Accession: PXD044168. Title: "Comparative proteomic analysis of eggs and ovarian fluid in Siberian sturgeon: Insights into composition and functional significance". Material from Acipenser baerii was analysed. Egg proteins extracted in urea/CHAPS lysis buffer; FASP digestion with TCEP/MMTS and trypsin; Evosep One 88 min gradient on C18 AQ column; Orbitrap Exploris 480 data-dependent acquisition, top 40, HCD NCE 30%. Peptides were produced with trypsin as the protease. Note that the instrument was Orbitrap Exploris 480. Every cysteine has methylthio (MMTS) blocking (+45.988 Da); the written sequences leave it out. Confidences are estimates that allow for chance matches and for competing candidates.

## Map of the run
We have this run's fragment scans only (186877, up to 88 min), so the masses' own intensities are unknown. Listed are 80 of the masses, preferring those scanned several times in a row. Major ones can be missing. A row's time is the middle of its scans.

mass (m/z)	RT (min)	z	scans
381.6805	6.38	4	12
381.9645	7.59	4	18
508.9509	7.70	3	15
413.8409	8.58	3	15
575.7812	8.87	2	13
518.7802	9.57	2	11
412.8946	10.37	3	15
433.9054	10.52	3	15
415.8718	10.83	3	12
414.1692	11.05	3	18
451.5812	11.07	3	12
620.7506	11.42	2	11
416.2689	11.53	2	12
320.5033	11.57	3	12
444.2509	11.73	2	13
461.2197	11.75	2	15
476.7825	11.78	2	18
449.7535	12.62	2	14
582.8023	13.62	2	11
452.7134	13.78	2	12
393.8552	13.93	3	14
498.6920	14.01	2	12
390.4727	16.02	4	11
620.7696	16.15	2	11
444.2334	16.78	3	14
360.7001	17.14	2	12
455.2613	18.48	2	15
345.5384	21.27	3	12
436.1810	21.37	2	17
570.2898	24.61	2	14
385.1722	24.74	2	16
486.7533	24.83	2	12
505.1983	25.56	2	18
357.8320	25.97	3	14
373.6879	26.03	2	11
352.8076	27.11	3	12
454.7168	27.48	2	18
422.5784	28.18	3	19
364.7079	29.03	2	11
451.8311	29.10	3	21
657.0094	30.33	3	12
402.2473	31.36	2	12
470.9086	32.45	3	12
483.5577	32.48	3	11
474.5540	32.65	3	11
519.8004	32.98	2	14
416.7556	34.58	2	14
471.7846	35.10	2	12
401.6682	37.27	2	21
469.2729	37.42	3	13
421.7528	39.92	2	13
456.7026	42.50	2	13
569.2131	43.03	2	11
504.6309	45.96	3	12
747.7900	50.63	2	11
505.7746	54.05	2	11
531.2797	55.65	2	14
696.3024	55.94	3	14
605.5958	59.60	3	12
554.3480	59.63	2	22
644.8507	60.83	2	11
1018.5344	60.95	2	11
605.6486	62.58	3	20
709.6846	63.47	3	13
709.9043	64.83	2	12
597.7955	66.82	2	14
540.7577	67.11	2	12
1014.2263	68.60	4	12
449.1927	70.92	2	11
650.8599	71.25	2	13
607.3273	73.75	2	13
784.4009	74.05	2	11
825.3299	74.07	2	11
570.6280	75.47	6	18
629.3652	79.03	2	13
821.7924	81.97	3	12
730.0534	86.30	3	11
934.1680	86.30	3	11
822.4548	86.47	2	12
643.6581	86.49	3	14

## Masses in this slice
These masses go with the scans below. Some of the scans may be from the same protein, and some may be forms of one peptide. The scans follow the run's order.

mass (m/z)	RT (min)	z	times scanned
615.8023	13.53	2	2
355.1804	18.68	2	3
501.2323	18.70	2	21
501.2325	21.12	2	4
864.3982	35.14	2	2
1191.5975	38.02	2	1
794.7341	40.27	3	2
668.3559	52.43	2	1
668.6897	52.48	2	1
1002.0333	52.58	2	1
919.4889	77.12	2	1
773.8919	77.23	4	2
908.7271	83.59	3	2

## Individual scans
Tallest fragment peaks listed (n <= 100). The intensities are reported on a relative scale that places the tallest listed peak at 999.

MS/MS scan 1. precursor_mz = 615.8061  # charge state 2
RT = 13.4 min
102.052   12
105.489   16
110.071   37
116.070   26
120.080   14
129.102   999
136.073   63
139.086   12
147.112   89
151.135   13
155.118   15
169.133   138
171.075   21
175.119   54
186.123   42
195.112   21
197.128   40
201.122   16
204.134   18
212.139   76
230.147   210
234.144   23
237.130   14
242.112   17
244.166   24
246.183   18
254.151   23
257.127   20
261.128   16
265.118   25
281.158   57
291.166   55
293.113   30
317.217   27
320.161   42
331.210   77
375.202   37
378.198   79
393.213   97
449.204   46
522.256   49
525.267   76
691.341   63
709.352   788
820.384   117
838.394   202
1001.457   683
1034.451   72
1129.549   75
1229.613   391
Plausible peptides:
* TKYEPSFSGSK (99%)
Fragment ions: {"120.080": "Imm-F", "129.102": "y1-H2O", "147.112": "y1", "212.139": "b2-H2O", "230.147": "b2", "234.144": "y2", "265.118": "YE-CO internal", "291.166": "y3", "293.113": "YE internal", "375.202": "b3-H2O", "378.198": "y4", "393.213": "b3", "522.256": "b4", "525.267": "y5", "691.341": "y7-H2O", "709.352": "y7", "820.384": "y8-H2O", "838.394": "y8", "1001.457": "y9", "1129.549": "y10"}

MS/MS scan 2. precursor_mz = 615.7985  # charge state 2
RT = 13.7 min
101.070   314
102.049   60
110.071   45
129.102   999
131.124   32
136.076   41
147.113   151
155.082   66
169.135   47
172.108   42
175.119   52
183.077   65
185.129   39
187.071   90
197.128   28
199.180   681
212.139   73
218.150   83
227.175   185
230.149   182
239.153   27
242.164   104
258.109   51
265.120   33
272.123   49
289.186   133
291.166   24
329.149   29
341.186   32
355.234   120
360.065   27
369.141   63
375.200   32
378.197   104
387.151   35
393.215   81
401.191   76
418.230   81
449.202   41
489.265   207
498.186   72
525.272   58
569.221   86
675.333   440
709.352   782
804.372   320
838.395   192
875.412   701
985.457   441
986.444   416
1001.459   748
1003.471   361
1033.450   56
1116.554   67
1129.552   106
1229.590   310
The same precursor as scan 1 and at about the same time. Shared peaks include that scan's y1, y3, y4, y5, y7, y8, y9 and y10.
Plausible peptides:
* TKYEPSFSGSK (90%)
Fragment ions: {"129.102": "y1-H2O", "136.076": "Imm-Y", "147.113": "y1", "212.139": "b2-H2O", "230.149": "b2", "291.166": "y3", "375.200": "b3-H2O", "378.197": "y4", "393.215": "b3", "525.272": "y5", "709.352": "y7", "838.395": "y8", "1001.459": "y9", "1129.552": "y10"}

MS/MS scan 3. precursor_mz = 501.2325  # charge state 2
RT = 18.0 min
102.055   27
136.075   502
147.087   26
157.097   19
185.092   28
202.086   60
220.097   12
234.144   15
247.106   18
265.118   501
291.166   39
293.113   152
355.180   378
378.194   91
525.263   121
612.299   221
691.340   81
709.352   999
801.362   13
Compared with scan 2, the neutral mass is about 229.13 Da lighter. The peaks in common include scan 2's y3, y4, y5 and y7.
Plausible peptides:
* YEPSFSGSK (99%)
Fragment ions: {"102.055": "Imm-E", "136.075": "Imm-Y", "157.097": "PS-CO internal", "185.092": "PS internal", "234.144": "y2", "265.118": "a2", "291.166": "y3", "293.113": "b2", "355.180": "y7²⁺", "378.194": "y4", "525.263": "y5", "612.299": "y6", "691.340": "y7-H2O", "709.352": "y7"}

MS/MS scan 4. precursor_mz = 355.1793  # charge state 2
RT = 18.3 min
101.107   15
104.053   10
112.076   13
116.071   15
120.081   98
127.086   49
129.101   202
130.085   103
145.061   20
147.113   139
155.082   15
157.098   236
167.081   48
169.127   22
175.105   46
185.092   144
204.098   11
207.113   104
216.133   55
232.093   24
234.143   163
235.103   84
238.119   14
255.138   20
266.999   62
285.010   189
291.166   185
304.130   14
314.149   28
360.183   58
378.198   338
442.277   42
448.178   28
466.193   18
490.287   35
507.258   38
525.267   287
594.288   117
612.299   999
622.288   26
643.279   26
Against scan 3, the neutral mass is about 292.11 Da lighter. Recurring here: scan 3's y2, y3, y4, y5 and y6.
Plausible peptides:
* PSFSGSK (99%)
Fragment ions: {"101.107": "Imm-K", "120.081": "Imm-F", "129.101": "y1-H2O", "130.085": "y1-NH3", "145.061": "SG internal", "147.113": "y1", "157.098": "a2", "167.081": "b2-H2O", "185.092": "b2", "216.133": "y2-H2O", "232.093": "SGS internal", "234.143": "y2", "291.166": "y3", "314.149": "b3-H2O", "360.183": "y4-H2O", "378.198": "y4", "507.258": "y5-H2O", "525.267": "y5", "594.288": "y6-H2O", "612.299": "y6"}

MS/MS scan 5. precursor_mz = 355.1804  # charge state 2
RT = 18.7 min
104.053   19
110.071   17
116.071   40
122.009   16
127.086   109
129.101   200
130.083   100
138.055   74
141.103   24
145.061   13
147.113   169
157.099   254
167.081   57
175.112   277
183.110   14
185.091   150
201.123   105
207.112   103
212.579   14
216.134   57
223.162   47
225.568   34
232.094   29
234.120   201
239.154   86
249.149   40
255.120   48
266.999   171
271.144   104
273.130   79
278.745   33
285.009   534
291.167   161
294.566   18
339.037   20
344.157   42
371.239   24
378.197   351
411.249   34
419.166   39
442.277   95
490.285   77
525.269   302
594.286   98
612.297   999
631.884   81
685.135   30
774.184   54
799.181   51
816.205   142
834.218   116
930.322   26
The same precursor as scan 4 and at about the same time. Shared peaks include that scan's b2, y1, y3, y4, y5 and y6.
Plausible peptides:
* PSFSGSK (99%)
Fragment ions: {"129.101": "y1-H2O", "145.061": "SG internal", "147.113": "y1", "157.099": "a2", "167.081": "b2-H2O", "185.091": "b2", "216.134": "y2-H2O", "232.094": "SGS internal", "291.167": "y3", "378.197": "y4", "525.269": "y5", "594.286": "y6-H2O", "612.297": "y6"}

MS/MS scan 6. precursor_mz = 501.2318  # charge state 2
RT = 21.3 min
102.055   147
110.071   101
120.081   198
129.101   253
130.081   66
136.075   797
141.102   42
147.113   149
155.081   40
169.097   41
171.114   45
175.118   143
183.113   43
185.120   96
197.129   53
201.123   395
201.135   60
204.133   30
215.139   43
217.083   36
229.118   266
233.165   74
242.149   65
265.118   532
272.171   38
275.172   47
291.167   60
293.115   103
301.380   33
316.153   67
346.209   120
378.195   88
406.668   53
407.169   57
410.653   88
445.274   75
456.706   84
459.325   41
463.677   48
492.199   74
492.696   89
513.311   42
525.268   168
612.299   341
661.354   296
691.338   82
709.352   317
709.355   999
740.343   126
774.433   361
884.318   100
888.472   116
The same precursor as scan 3, but 3 min later. The peaks in common include that scan's b2, y3, y4, y5, y6 and y7.
Plausible peptides:
* YEPSFSGSK (99%)
Fragment ions: {"102.055": "Imm-E", "120.081": "Imm-F", "129.101": "y1-H2O", "136.075": "Imm-Y", "147.113": "y1", "265.118": "a2", "291.167": "y3", "293.115": "b2", "378.195": "y4", "525.268": "y5", "612.299": "y6", "691.338": "y7-H2O", "709.352": "y7"}

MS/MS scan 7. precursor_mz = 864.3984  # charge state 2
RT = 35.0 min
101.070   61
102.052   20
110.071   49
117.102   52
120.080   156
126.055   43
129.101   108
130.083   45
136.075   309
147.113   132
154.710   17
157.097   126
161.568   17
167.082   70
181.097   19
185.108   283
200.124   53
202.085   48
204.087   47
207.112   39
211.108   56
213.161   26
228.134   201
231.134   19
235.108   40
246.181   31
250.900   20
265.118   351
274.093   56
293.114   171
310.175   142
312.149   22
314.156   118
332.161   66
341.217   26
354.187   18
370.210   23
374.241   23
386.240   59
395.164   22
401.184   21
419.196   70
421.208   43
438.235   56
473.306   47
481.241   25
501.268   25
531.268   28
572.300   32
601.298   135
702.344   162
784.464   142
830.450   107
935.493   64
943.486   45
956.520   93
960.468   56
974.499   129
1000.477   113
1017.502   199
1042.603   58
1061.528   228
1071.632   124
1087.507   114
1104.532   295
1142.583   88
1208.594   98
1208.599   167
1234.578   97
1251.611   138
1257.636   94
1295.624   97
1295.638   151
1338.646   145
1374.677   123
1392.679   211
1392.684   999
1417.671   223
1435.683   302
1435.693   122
Compared with scan 3, this peptide measures about 726.33 Da heavier. Recurring here: that scan's b2. Shifted by that mass: that scan's y2 to 960.468 (y7 here), y3 to 1017.502 (y8 here), y4 to 1104.532 (y9 here), y5 to 1251.611 (y10 here), y6 to 1338.646 (y11 here).
Plausible peptides:
* YEPSFSGSK[+43.0058]TYQYK (90%)
Fragment ions: {"101.070": "Imm-Q", "120.080": "Imm-F", "129.101": "y1-H2O", "136.075": "Imm-Y", "147.113": "y1", "265.118": "a2", "293.114": "b2", "310.175": "y2", "332.161": "PSF internal", "419.196": "PSFS internal", "421.208": "y3-NH3", "438.235": "y3", "601.298": "y4", "702.344": "y5", "960.468": "y7", "1000.477": "y8-NH3", "1017.502": "y8", "1087.507": "y9-NH3", "1104.532": "y9", "1234.578": "y10-NH3", "1251.611": "y10", "1338.646": "y11", "1417.671": "y12-H2O", "1435.683": "y12"}

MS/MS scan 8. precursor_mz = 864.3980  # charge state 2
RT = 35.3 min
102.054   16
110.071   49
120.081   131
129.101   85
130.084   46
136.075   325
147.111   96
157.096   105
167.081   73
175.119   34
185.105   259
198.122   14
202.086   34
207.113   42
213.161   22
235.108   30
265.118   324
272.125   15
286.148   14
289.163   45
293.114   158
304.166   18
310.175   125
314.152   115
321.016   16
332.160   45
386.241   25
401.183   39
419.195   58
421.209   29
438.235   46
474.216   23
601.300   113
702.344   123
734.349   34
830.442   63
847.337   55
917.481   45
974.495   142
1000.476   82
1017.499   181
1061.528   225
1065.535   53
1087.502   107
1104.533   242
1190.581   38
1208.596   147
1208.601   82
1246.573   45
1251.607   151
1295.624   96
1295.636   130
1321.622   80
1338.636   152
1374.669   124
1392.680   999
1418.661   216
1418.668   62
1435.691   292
The same neutral mass and time as scan 7, whose y3, y4, y5, y8, y9, y10, y11 and y12 recur. So this is probably the same peptide, although on its own this scan gives no match.
Plausible peptides: not identified

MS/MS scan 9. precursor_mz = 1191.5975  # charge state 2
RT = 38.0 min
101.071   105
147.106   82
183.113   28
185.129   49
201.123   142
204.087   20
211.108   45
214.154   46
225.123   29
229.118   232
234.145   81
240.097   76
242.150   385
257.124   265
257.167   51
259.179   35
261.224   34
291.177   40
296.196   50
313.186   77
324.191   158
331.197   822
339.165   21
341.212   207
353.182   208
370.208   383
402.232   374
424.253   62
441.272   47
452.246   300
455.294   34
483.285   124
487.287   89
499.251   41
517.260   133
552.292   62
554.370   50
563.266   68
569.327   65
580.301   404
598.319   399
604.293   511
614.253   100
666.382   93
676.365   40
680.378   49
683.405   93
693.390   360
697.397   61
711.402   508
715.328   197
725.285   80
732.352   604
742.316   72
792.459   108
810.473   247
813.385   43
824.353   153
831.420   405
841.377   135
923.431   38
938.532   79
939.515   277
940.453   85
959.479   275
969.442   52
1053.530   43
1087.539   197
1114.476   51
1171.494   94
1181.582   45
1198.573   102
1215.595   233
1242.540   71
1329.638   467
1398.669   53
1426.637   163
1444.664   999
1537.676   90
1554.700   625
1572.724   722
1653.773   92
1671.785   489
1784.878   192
Plausible peptides:
* EVLQQLVQN[+0.9840]NQQQVQSDAPSK (95%)
Fragment ions: {"101.071": "Imm-Q", "201.123": "a2", "211.108": "b2-H2O", "214.154": "LQ-CO internal", "229.118": "b2", "234.145": "y2", "242.150": "LQ internal", "257.124": "QQ internal", "313.186": "y3-H2O", "324.191": "b3-H2O", "331.197": "y3", "370.208": "LQQ internal", "402.232": "y4", "452.246": "b4-H2O", "499.251": "y5-H2O", "517.260": "y5", "598.319": "b5", "604.293": "y6", "683.405": "a6", "693.390": "b6-H2O", "711.402": "b6", "715.328": "y7-NH3", "732.352": "y7", "792.459": "b7-H2O", "810.473": "b7", "831.420": "y8", "938.532": "b8", "959.479": "y9", "1087.539": "y10", "1198.573": "y11-NH3", "1215.595": "y11", "1329.638": "y12", "1444.664": "y13", "1554.700": "y14-H2O", "1572.724": "y14", "1653.773": "y15-H2O", "1671.785": "y15", "1784.878": "y16"}

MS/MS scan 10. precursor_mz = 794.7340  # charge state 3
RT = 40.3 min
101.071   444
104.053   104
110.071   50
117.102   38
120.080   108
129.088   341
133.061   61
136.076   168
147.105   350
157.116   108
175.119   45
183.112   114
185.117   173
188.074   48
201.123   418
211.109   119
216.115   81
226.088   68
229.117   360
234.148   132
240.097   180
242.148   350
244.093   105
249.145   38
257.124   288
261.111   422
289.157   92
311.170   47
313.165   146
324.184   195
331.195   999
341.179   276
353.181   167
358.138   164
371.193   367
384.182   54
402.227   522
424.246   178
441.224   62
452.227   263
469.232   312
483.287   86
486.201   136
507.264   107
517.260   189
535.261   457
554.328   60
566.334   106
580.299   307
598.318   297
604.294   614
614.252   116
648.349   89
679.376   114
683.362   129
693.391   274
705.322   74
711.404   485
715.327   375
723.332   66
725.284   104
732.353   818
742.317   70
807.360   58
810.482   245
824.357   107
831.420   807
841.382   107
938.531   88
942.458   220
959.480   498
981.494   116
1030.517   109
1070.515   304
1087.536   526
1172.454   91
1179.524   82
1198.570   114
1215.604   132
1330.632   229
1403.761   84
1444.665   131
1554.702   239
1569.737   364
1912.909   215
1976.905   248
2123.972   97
Same neutral mass as scan 9, at another charge, but 2 min later. A modification may sit on another residue here, which would move the fragments between the two sites. Recurring here: that scan's y5, y6, y7, y8, y9, y10, y11 and y13.
Plausible peptides:
* EVLQQLVQNN[+0.9840]QQQVQSDAPSK (65%)
* EVLQQLVQN[+0.9840]NQQQVQSDAPSK (30%)
The doubt is over which residue is modified.
Fragment ions under the best match: {"101.071": "Imm-Q", "201.123": "a2", "211.109": "b2-H2O", "229.117": "b2", "234.148": "y2", "242.148": "LQ internal", "244.093": "N[+0.9840]Q internal", "257.124": "QQ internal", "331.195": "y3", "358.138": "QNN[+0.9840] internal", "402.227": "y4", "517.260": "y5", "535.261": "y10-H2O²⁺", "580.299": "b5-H2O", "598.318": "b5", "604.294": "y6", "693.391": "b6-H2O", "711.404": "b6", "715.327": "y7-NH3", "732.353": "y7", "810.482": "b7", "831.420": "y8", "938.531": "b8", "942.458": "y9-NH3", "959.480": "y9", "1070.515": "y10-NH3", "1087.536": "y10", "1198.570": "y11-NH3", "1215.604": "y11", "1330.632": "y12", "1444.665": "y13", "1554.702": "y14-H2O", "1912.909": "y17"}

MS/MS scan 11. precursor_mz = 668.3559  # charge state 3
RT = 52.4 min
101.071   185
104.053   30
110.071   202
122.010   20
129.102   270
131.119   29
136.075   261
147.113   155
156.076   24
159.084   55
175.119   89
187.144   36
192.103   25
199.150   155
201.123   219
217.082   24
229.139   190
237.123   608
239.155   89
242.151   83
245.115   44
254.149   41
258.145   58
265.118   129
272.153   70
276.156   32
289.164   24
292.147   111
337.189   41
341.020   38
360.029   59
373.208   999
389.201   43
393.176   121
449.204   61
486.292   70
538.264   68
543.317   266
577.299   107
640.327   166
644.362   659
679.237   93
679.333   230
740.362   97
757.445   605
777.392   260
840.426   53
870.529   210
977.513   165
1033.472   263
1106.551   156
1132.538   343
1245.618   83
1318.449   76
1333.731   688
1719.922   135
Plausible peptides:
* TYQYKYEGVILTGLPEK with an M+1 precursor (99%)
Fragment ions: {"101.071": "Imm-Q", "129.102": "y1-H2O", "136.075": "Imm-Y", "147.113": "y1", "237.123": "a2", "258.145": "y2-H2O", "265.118": "b2", "276.156": "y2", "373.208": "y3", "393.176": "b3", "449.204": "YEGV internal", "486.292": "y4", "543.317": "y5", "644.362": "y6", "757.445": "y7", "870.529": "y8", "1033.472": "b8", "1132.538": "b9", "1245.618": "b10", "1719.922": "y15-H2O"}

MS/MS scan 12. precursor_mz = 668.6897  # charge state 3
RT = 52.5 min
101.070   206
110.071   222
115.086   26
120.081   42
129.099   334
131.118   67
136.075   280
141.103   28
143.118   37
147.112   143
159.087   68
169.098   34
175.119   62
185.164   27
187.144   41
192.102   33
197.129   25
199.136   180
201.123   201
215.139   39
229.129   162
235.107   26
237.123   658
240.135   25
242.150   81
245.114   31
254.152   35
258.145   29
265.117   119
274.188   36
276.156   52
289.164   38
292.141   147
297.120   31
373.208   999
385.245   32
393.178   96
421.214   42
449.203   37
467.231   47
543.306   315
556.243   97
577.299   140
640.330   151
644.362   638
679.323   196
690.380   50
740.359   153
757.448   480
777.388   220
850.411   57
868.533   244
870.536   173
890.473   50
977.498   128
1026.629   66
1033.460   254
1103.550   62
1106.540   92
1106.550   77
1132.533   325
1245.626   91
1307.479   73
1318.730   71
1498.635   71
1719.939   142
Plausible peptides:
* TYQYKYEGVILTGLPEK with an M+2 precursor (99%)
Fragment ions: {"101.070": "Imm-Q", "136.075": "Imm-Y", "147.112": "y1", "187.144": "LT-CO internal", "197.129": "LT-H2O internal", "215.139": "LT internal", "237.123": "a2", "258.145": "y2-H2O", "265.117": "b2", "276.156": "y2", "373.208": "y3", "385.245": "ILTG internal", "393.178": "b3", "449.203": "YEGV internal", "543.306": "y5", "556.243": "b4", "644.362": "y6", "757.448": "y7", "870.536": "y8", "1026.629": "y10", "1033.460": "b8", "1132.533": "b9", "1245.626": "b10", "1318.730": "y12", "1719.939": "y15-H2O"}

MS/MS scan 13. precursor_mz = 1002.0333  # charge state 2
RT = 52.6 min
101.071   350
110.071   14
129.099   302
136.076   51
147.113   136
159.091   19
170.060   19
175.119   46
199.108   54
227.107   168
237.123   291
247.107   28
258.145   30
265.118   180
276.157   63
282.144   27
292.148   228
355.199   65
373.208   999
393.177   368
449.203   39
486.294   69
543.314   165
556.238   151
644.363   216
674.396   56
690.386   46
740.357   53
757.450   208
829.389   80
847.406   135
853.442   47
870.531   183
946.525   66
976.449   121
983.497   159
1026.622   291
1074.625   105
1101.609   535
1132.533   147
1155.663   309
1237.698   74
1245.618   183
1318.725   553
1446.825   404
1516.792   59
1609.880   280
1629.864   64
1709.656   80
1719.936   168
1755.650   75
Plausible peptides:
* TYQYKYEGVILTGLPEK with an M+1 precursor (99%)
Fragment ions: {"101.071": "Imm-Q", "136.076": "Imm-Y", "147.113": "y1", "237.123": "a2", "247.107": "b2-H2O", "258.145": "y2-H2O", "265.118": "b2", "276.157": "y2", "355.199": "y3-H2O", "373.208": "y3", "393.177": "b3", "449.203": "YEGV internal", "486.294": "y4", "543.314": "y5", "556.238": "b4", "644.363": "y6", "757.450": "y7", "829.389": "b6-H2O", "847.406": "b6", "870.531": "y8", "976.449": "b7", "1026.622": "y10", "1132.533": "b9", "1155.663": "y11", "1245.618": "b10", "1318.725": "y12", "1446.825": "y13", "1609.880": "y14", "1629.864": "b14", "1719.936": "y15-H2O"}

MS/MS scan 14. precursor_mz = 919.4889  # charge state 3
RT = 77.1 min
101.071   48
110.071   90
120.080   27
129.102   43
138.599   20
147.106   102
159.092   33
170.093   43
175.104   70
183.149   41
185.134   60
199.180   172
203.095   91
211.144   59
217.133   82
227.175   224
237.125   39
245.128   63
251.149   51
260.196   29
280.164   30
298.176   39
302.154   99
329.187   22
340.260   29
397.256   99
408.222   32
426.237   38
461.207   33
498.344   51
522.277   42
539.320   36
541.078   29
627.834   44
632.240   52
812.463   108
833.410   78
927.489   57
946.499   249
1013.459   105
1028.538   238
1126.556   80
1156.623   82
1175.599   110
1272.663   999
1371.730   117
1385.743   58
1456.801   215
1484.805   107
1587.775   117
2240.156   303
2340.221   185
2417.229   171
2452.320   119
Plausible peptides:
* LLINNNEIPLSQLPFTDSSGAIHIK, carrying a sodium ion in place of a proton (+21.982 Da) at an undetermined site (90%)
Fragment ions: {"101.071": "Imm-Q", "110.071": "Imm-H", "120.080": "Imm-F", "129.102": "y1-H2O", "183.149": "IP-CO internal", "199.180": "a2", "211.144": "IP internal", "217.133": "PF-CO internal", "227.175": "b2", "245.128": "PF internal", "251.149": "IH internal", "260.196": "y2", "280.164": "PLS-H2O internal", "298.176": "PLS internal", "340.260": "b3", "397.256": "y3", "426.237": "PLSQ internal", "539.320": "PLSQL internal", "627.834": "y12-H2O²⁺", "812.463": "y8", "833.410": "b7", "927.489": "y9", "946.499": "b8", "1028.538": "y10", "1156.623": "b10", "1175.599": "y11", "1272.663": "y12", "1371.730": "b12", "1385.743": "y13", "1484.805": "b13", "2417.229": "y22"}

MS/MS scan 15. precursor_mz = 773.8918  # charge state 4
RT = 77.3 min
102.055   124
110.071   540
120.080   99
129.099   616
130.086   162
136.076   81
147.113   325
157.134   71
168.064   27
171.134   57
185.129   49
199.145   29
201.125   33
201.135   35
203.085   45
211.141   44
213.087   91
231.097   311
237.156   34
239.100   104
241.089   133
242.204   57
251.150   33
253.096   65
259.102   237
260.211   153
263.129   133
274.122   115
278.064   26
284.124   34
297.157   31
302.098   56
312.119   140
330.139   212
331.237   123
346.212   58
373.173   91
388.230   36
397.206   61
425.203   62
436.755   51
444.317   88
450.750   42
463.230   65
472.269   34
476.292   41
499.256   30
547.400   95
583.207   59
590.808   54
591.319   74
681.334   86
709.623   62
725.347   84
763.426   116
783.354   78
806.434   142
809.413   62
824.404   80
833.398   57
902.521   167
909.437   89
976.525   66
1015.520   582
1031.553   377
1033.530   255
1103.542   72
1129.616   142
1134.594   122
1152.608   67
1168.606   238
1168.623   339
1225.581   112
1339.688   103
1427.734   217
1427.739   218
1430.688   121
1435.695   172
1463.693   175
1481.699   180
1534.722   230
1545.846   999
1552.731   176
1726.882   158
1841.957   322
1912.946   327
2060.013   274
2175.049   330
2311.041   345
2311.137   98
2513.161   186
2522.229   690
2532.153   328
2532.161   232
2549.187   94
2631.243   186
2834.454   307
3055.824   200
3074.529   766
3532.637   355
Plausible peptides:
* EEALKPLHDFAN[+0.9840]DAISTAHEEETVLALK (95%)
Fragment ions: {"102.055": "a1", "110.071": "Imm-H", "120.080": "Imm-F", "130.086": "y1-NH3", "147.113": "y1", "157.134": "AL-CO internal", "185.129": "AL internal", "201.125": "IS internal", "231.097": "a2", "251.150": "LH internal", "302.098": "AN[+0.9840]D internal", "312.119": "b3-H2O", "331.237": "y3", "425.203": "b4-H2O", "444.317": "y4", "450.750": "b8-H2O²⁺", "463.230": "PLHD internal", "590.808": "b10²⁺", "681.334": "PLHDFA internal", "763.426": "b7-H2O", "806.434": "y15²⁺", "824.404": "b15-H2O²⁺", "833.398": "b15²⁺", "902.521": "y8", "1015.520": "b9-H2O", "1031.553": "y9", "1033.530": "b9", "1168.623": "y10", "1427.739": "y13", "1463.693": "b13-H2O", "1481.699": "b13", "1534.722": "b14-H2O", "1552.731": "b14", "1726.882": "y16", "1912.946": "y18", "2060.013": "y19", "2175.049": "y20", "2522.229": "y23", "2532.153": "b23-H2O", "2631.243": "b24-H2O", "2834.454": "y26"}

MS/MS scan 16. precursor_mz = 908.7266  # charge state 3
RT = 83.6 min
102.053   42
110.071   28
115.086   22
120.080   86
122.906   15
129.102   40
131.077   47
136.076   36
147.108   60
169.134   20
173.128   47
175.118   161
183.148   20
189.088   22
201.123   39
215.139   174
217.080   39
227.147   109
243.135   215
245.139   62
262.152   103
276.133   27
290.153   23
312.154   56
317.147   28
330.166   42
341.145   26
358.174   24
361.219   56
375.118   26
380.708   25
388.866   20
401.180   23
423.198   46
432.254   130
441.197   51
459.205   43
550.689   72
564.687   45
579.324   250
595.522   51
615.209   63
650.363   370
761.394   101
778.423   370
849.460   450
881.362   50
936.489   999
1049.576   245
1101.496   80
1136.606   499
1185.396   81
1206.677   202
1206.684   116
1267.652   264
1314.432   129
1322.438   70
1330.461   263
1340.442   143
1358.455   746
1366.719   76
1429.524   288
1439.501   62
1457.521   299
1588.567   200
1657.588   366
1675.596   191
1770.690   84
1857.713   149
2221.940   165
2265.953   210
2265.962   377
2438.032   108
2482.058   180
Plausible peptides:
* IESEPCQQETEVMSLSAQAFAVSR with a calcium ion in place of two protons (+37.947 Da) (unlocalised) (90%)
Fragment ions: {"120.080": "Imm-F", "173.128": "SL-CO internal", "175.118": "y1", "189.088": "ES-CO internal", "201.123": "SL internal", "215.139": "a2", "217.080": "ES internal", "243.135": "b2", "262.152": "y2", "312.154": "b3-H2O", "330.166": "b3", "358.174": "SAQA internal", "361.219": "y3", "375.118": "PCQ internal", "380.708": "y7-H2O²⁺", "432.254": "y4", "441.197": "b4-H2O", "459.205": "b4", "579.324": "y5", "650.363": "y6", "761.394": "y7-NH3", "778.423": "y7", "849.460": "y8", "936.489": "y9", "1049.576": "y10", "1136.606": "y11", "1267.652": "y12", "1330.461": "a11", "1340.442": "b11-H2O", "1358.455": "b11", "1366.719": "y13", "1429.524": "a12", "1439.501": "b12-H2O", "1457.521": "b12", "1588.567": "b13", "1657.588": "b14-H2O", "1675.596": "b14", "1770.690": "b15-H2O", "1857.713": "b16-H2O", "2265.962": "y20", "2482.058": "y22"}

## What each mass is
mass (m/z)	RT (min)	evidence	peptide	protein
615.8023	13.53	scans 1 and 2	TKYEPSFSGSK	Vitellogenin (E1AW13)
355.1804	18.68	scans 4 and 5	PSFSGSK	Vitellogenin (E1AW13)
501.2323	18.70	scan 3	YEPSFSGSK	Vitellogenin (E1AW13)
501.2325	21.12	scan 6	YEPSFSGSK	Vitellogenin (E1AW13)
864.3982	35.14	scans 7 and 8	YEPSFSGSK[+43.0058]TYQYK	Vitellogenin (E1AW13)
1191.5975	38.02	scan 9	EVLQQLVQN[+0.9840]NQQQVQSDAPSK	a variant or close relative of Vitellogenin (E1AW13)
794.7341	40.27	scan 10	EVLQQLVQNN[+0.9840]QQQVQSDAPSK (site uncertain)	a variant or close relative of Vitellogenin (E1AW13)
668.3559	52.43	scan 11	TYQYKYEGVILTGLPEK with an M+1 precursor	Vitellogenin (E1AW13)
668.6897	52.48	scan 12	TYQYKYEGVILTGLPEK with an M+2 precursor	Vitellogenin (E1AW13)
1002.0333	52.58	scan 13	TYQYKYEGVILTGLPEK with an M+1 precursor	Vitellogenin (E1AW13)
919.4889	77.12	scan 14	LLINNNEIPLSQLPFTDSSGAIHIK with a sodium ion in place of a proton (+21.982 Da); the site is not settled	a variant or close relative of Vitellogenin (E1AW13)
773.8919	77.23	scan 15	EEALKPLHDFAN[+0.9840]DAISTAHEEETVLALK	a variant or close relative of Vitellogenin (E1AW13)
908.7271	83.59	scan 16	IESEPCQQETEVMSLSAQAFAVSR + a calcium ion in place of two protons (+37.947 Da) (site open)	a variant or close relative of Vitellogenin (E1AW13)

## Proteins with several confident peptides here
- Scans 1, 2, 3, 4, 5, 6, 7, 9, 10, 11, 12, 13, 14, 15 and 16: 9 peptides of Vitellogenin (E1AW13, Acipenser baerii) or of its close relatives.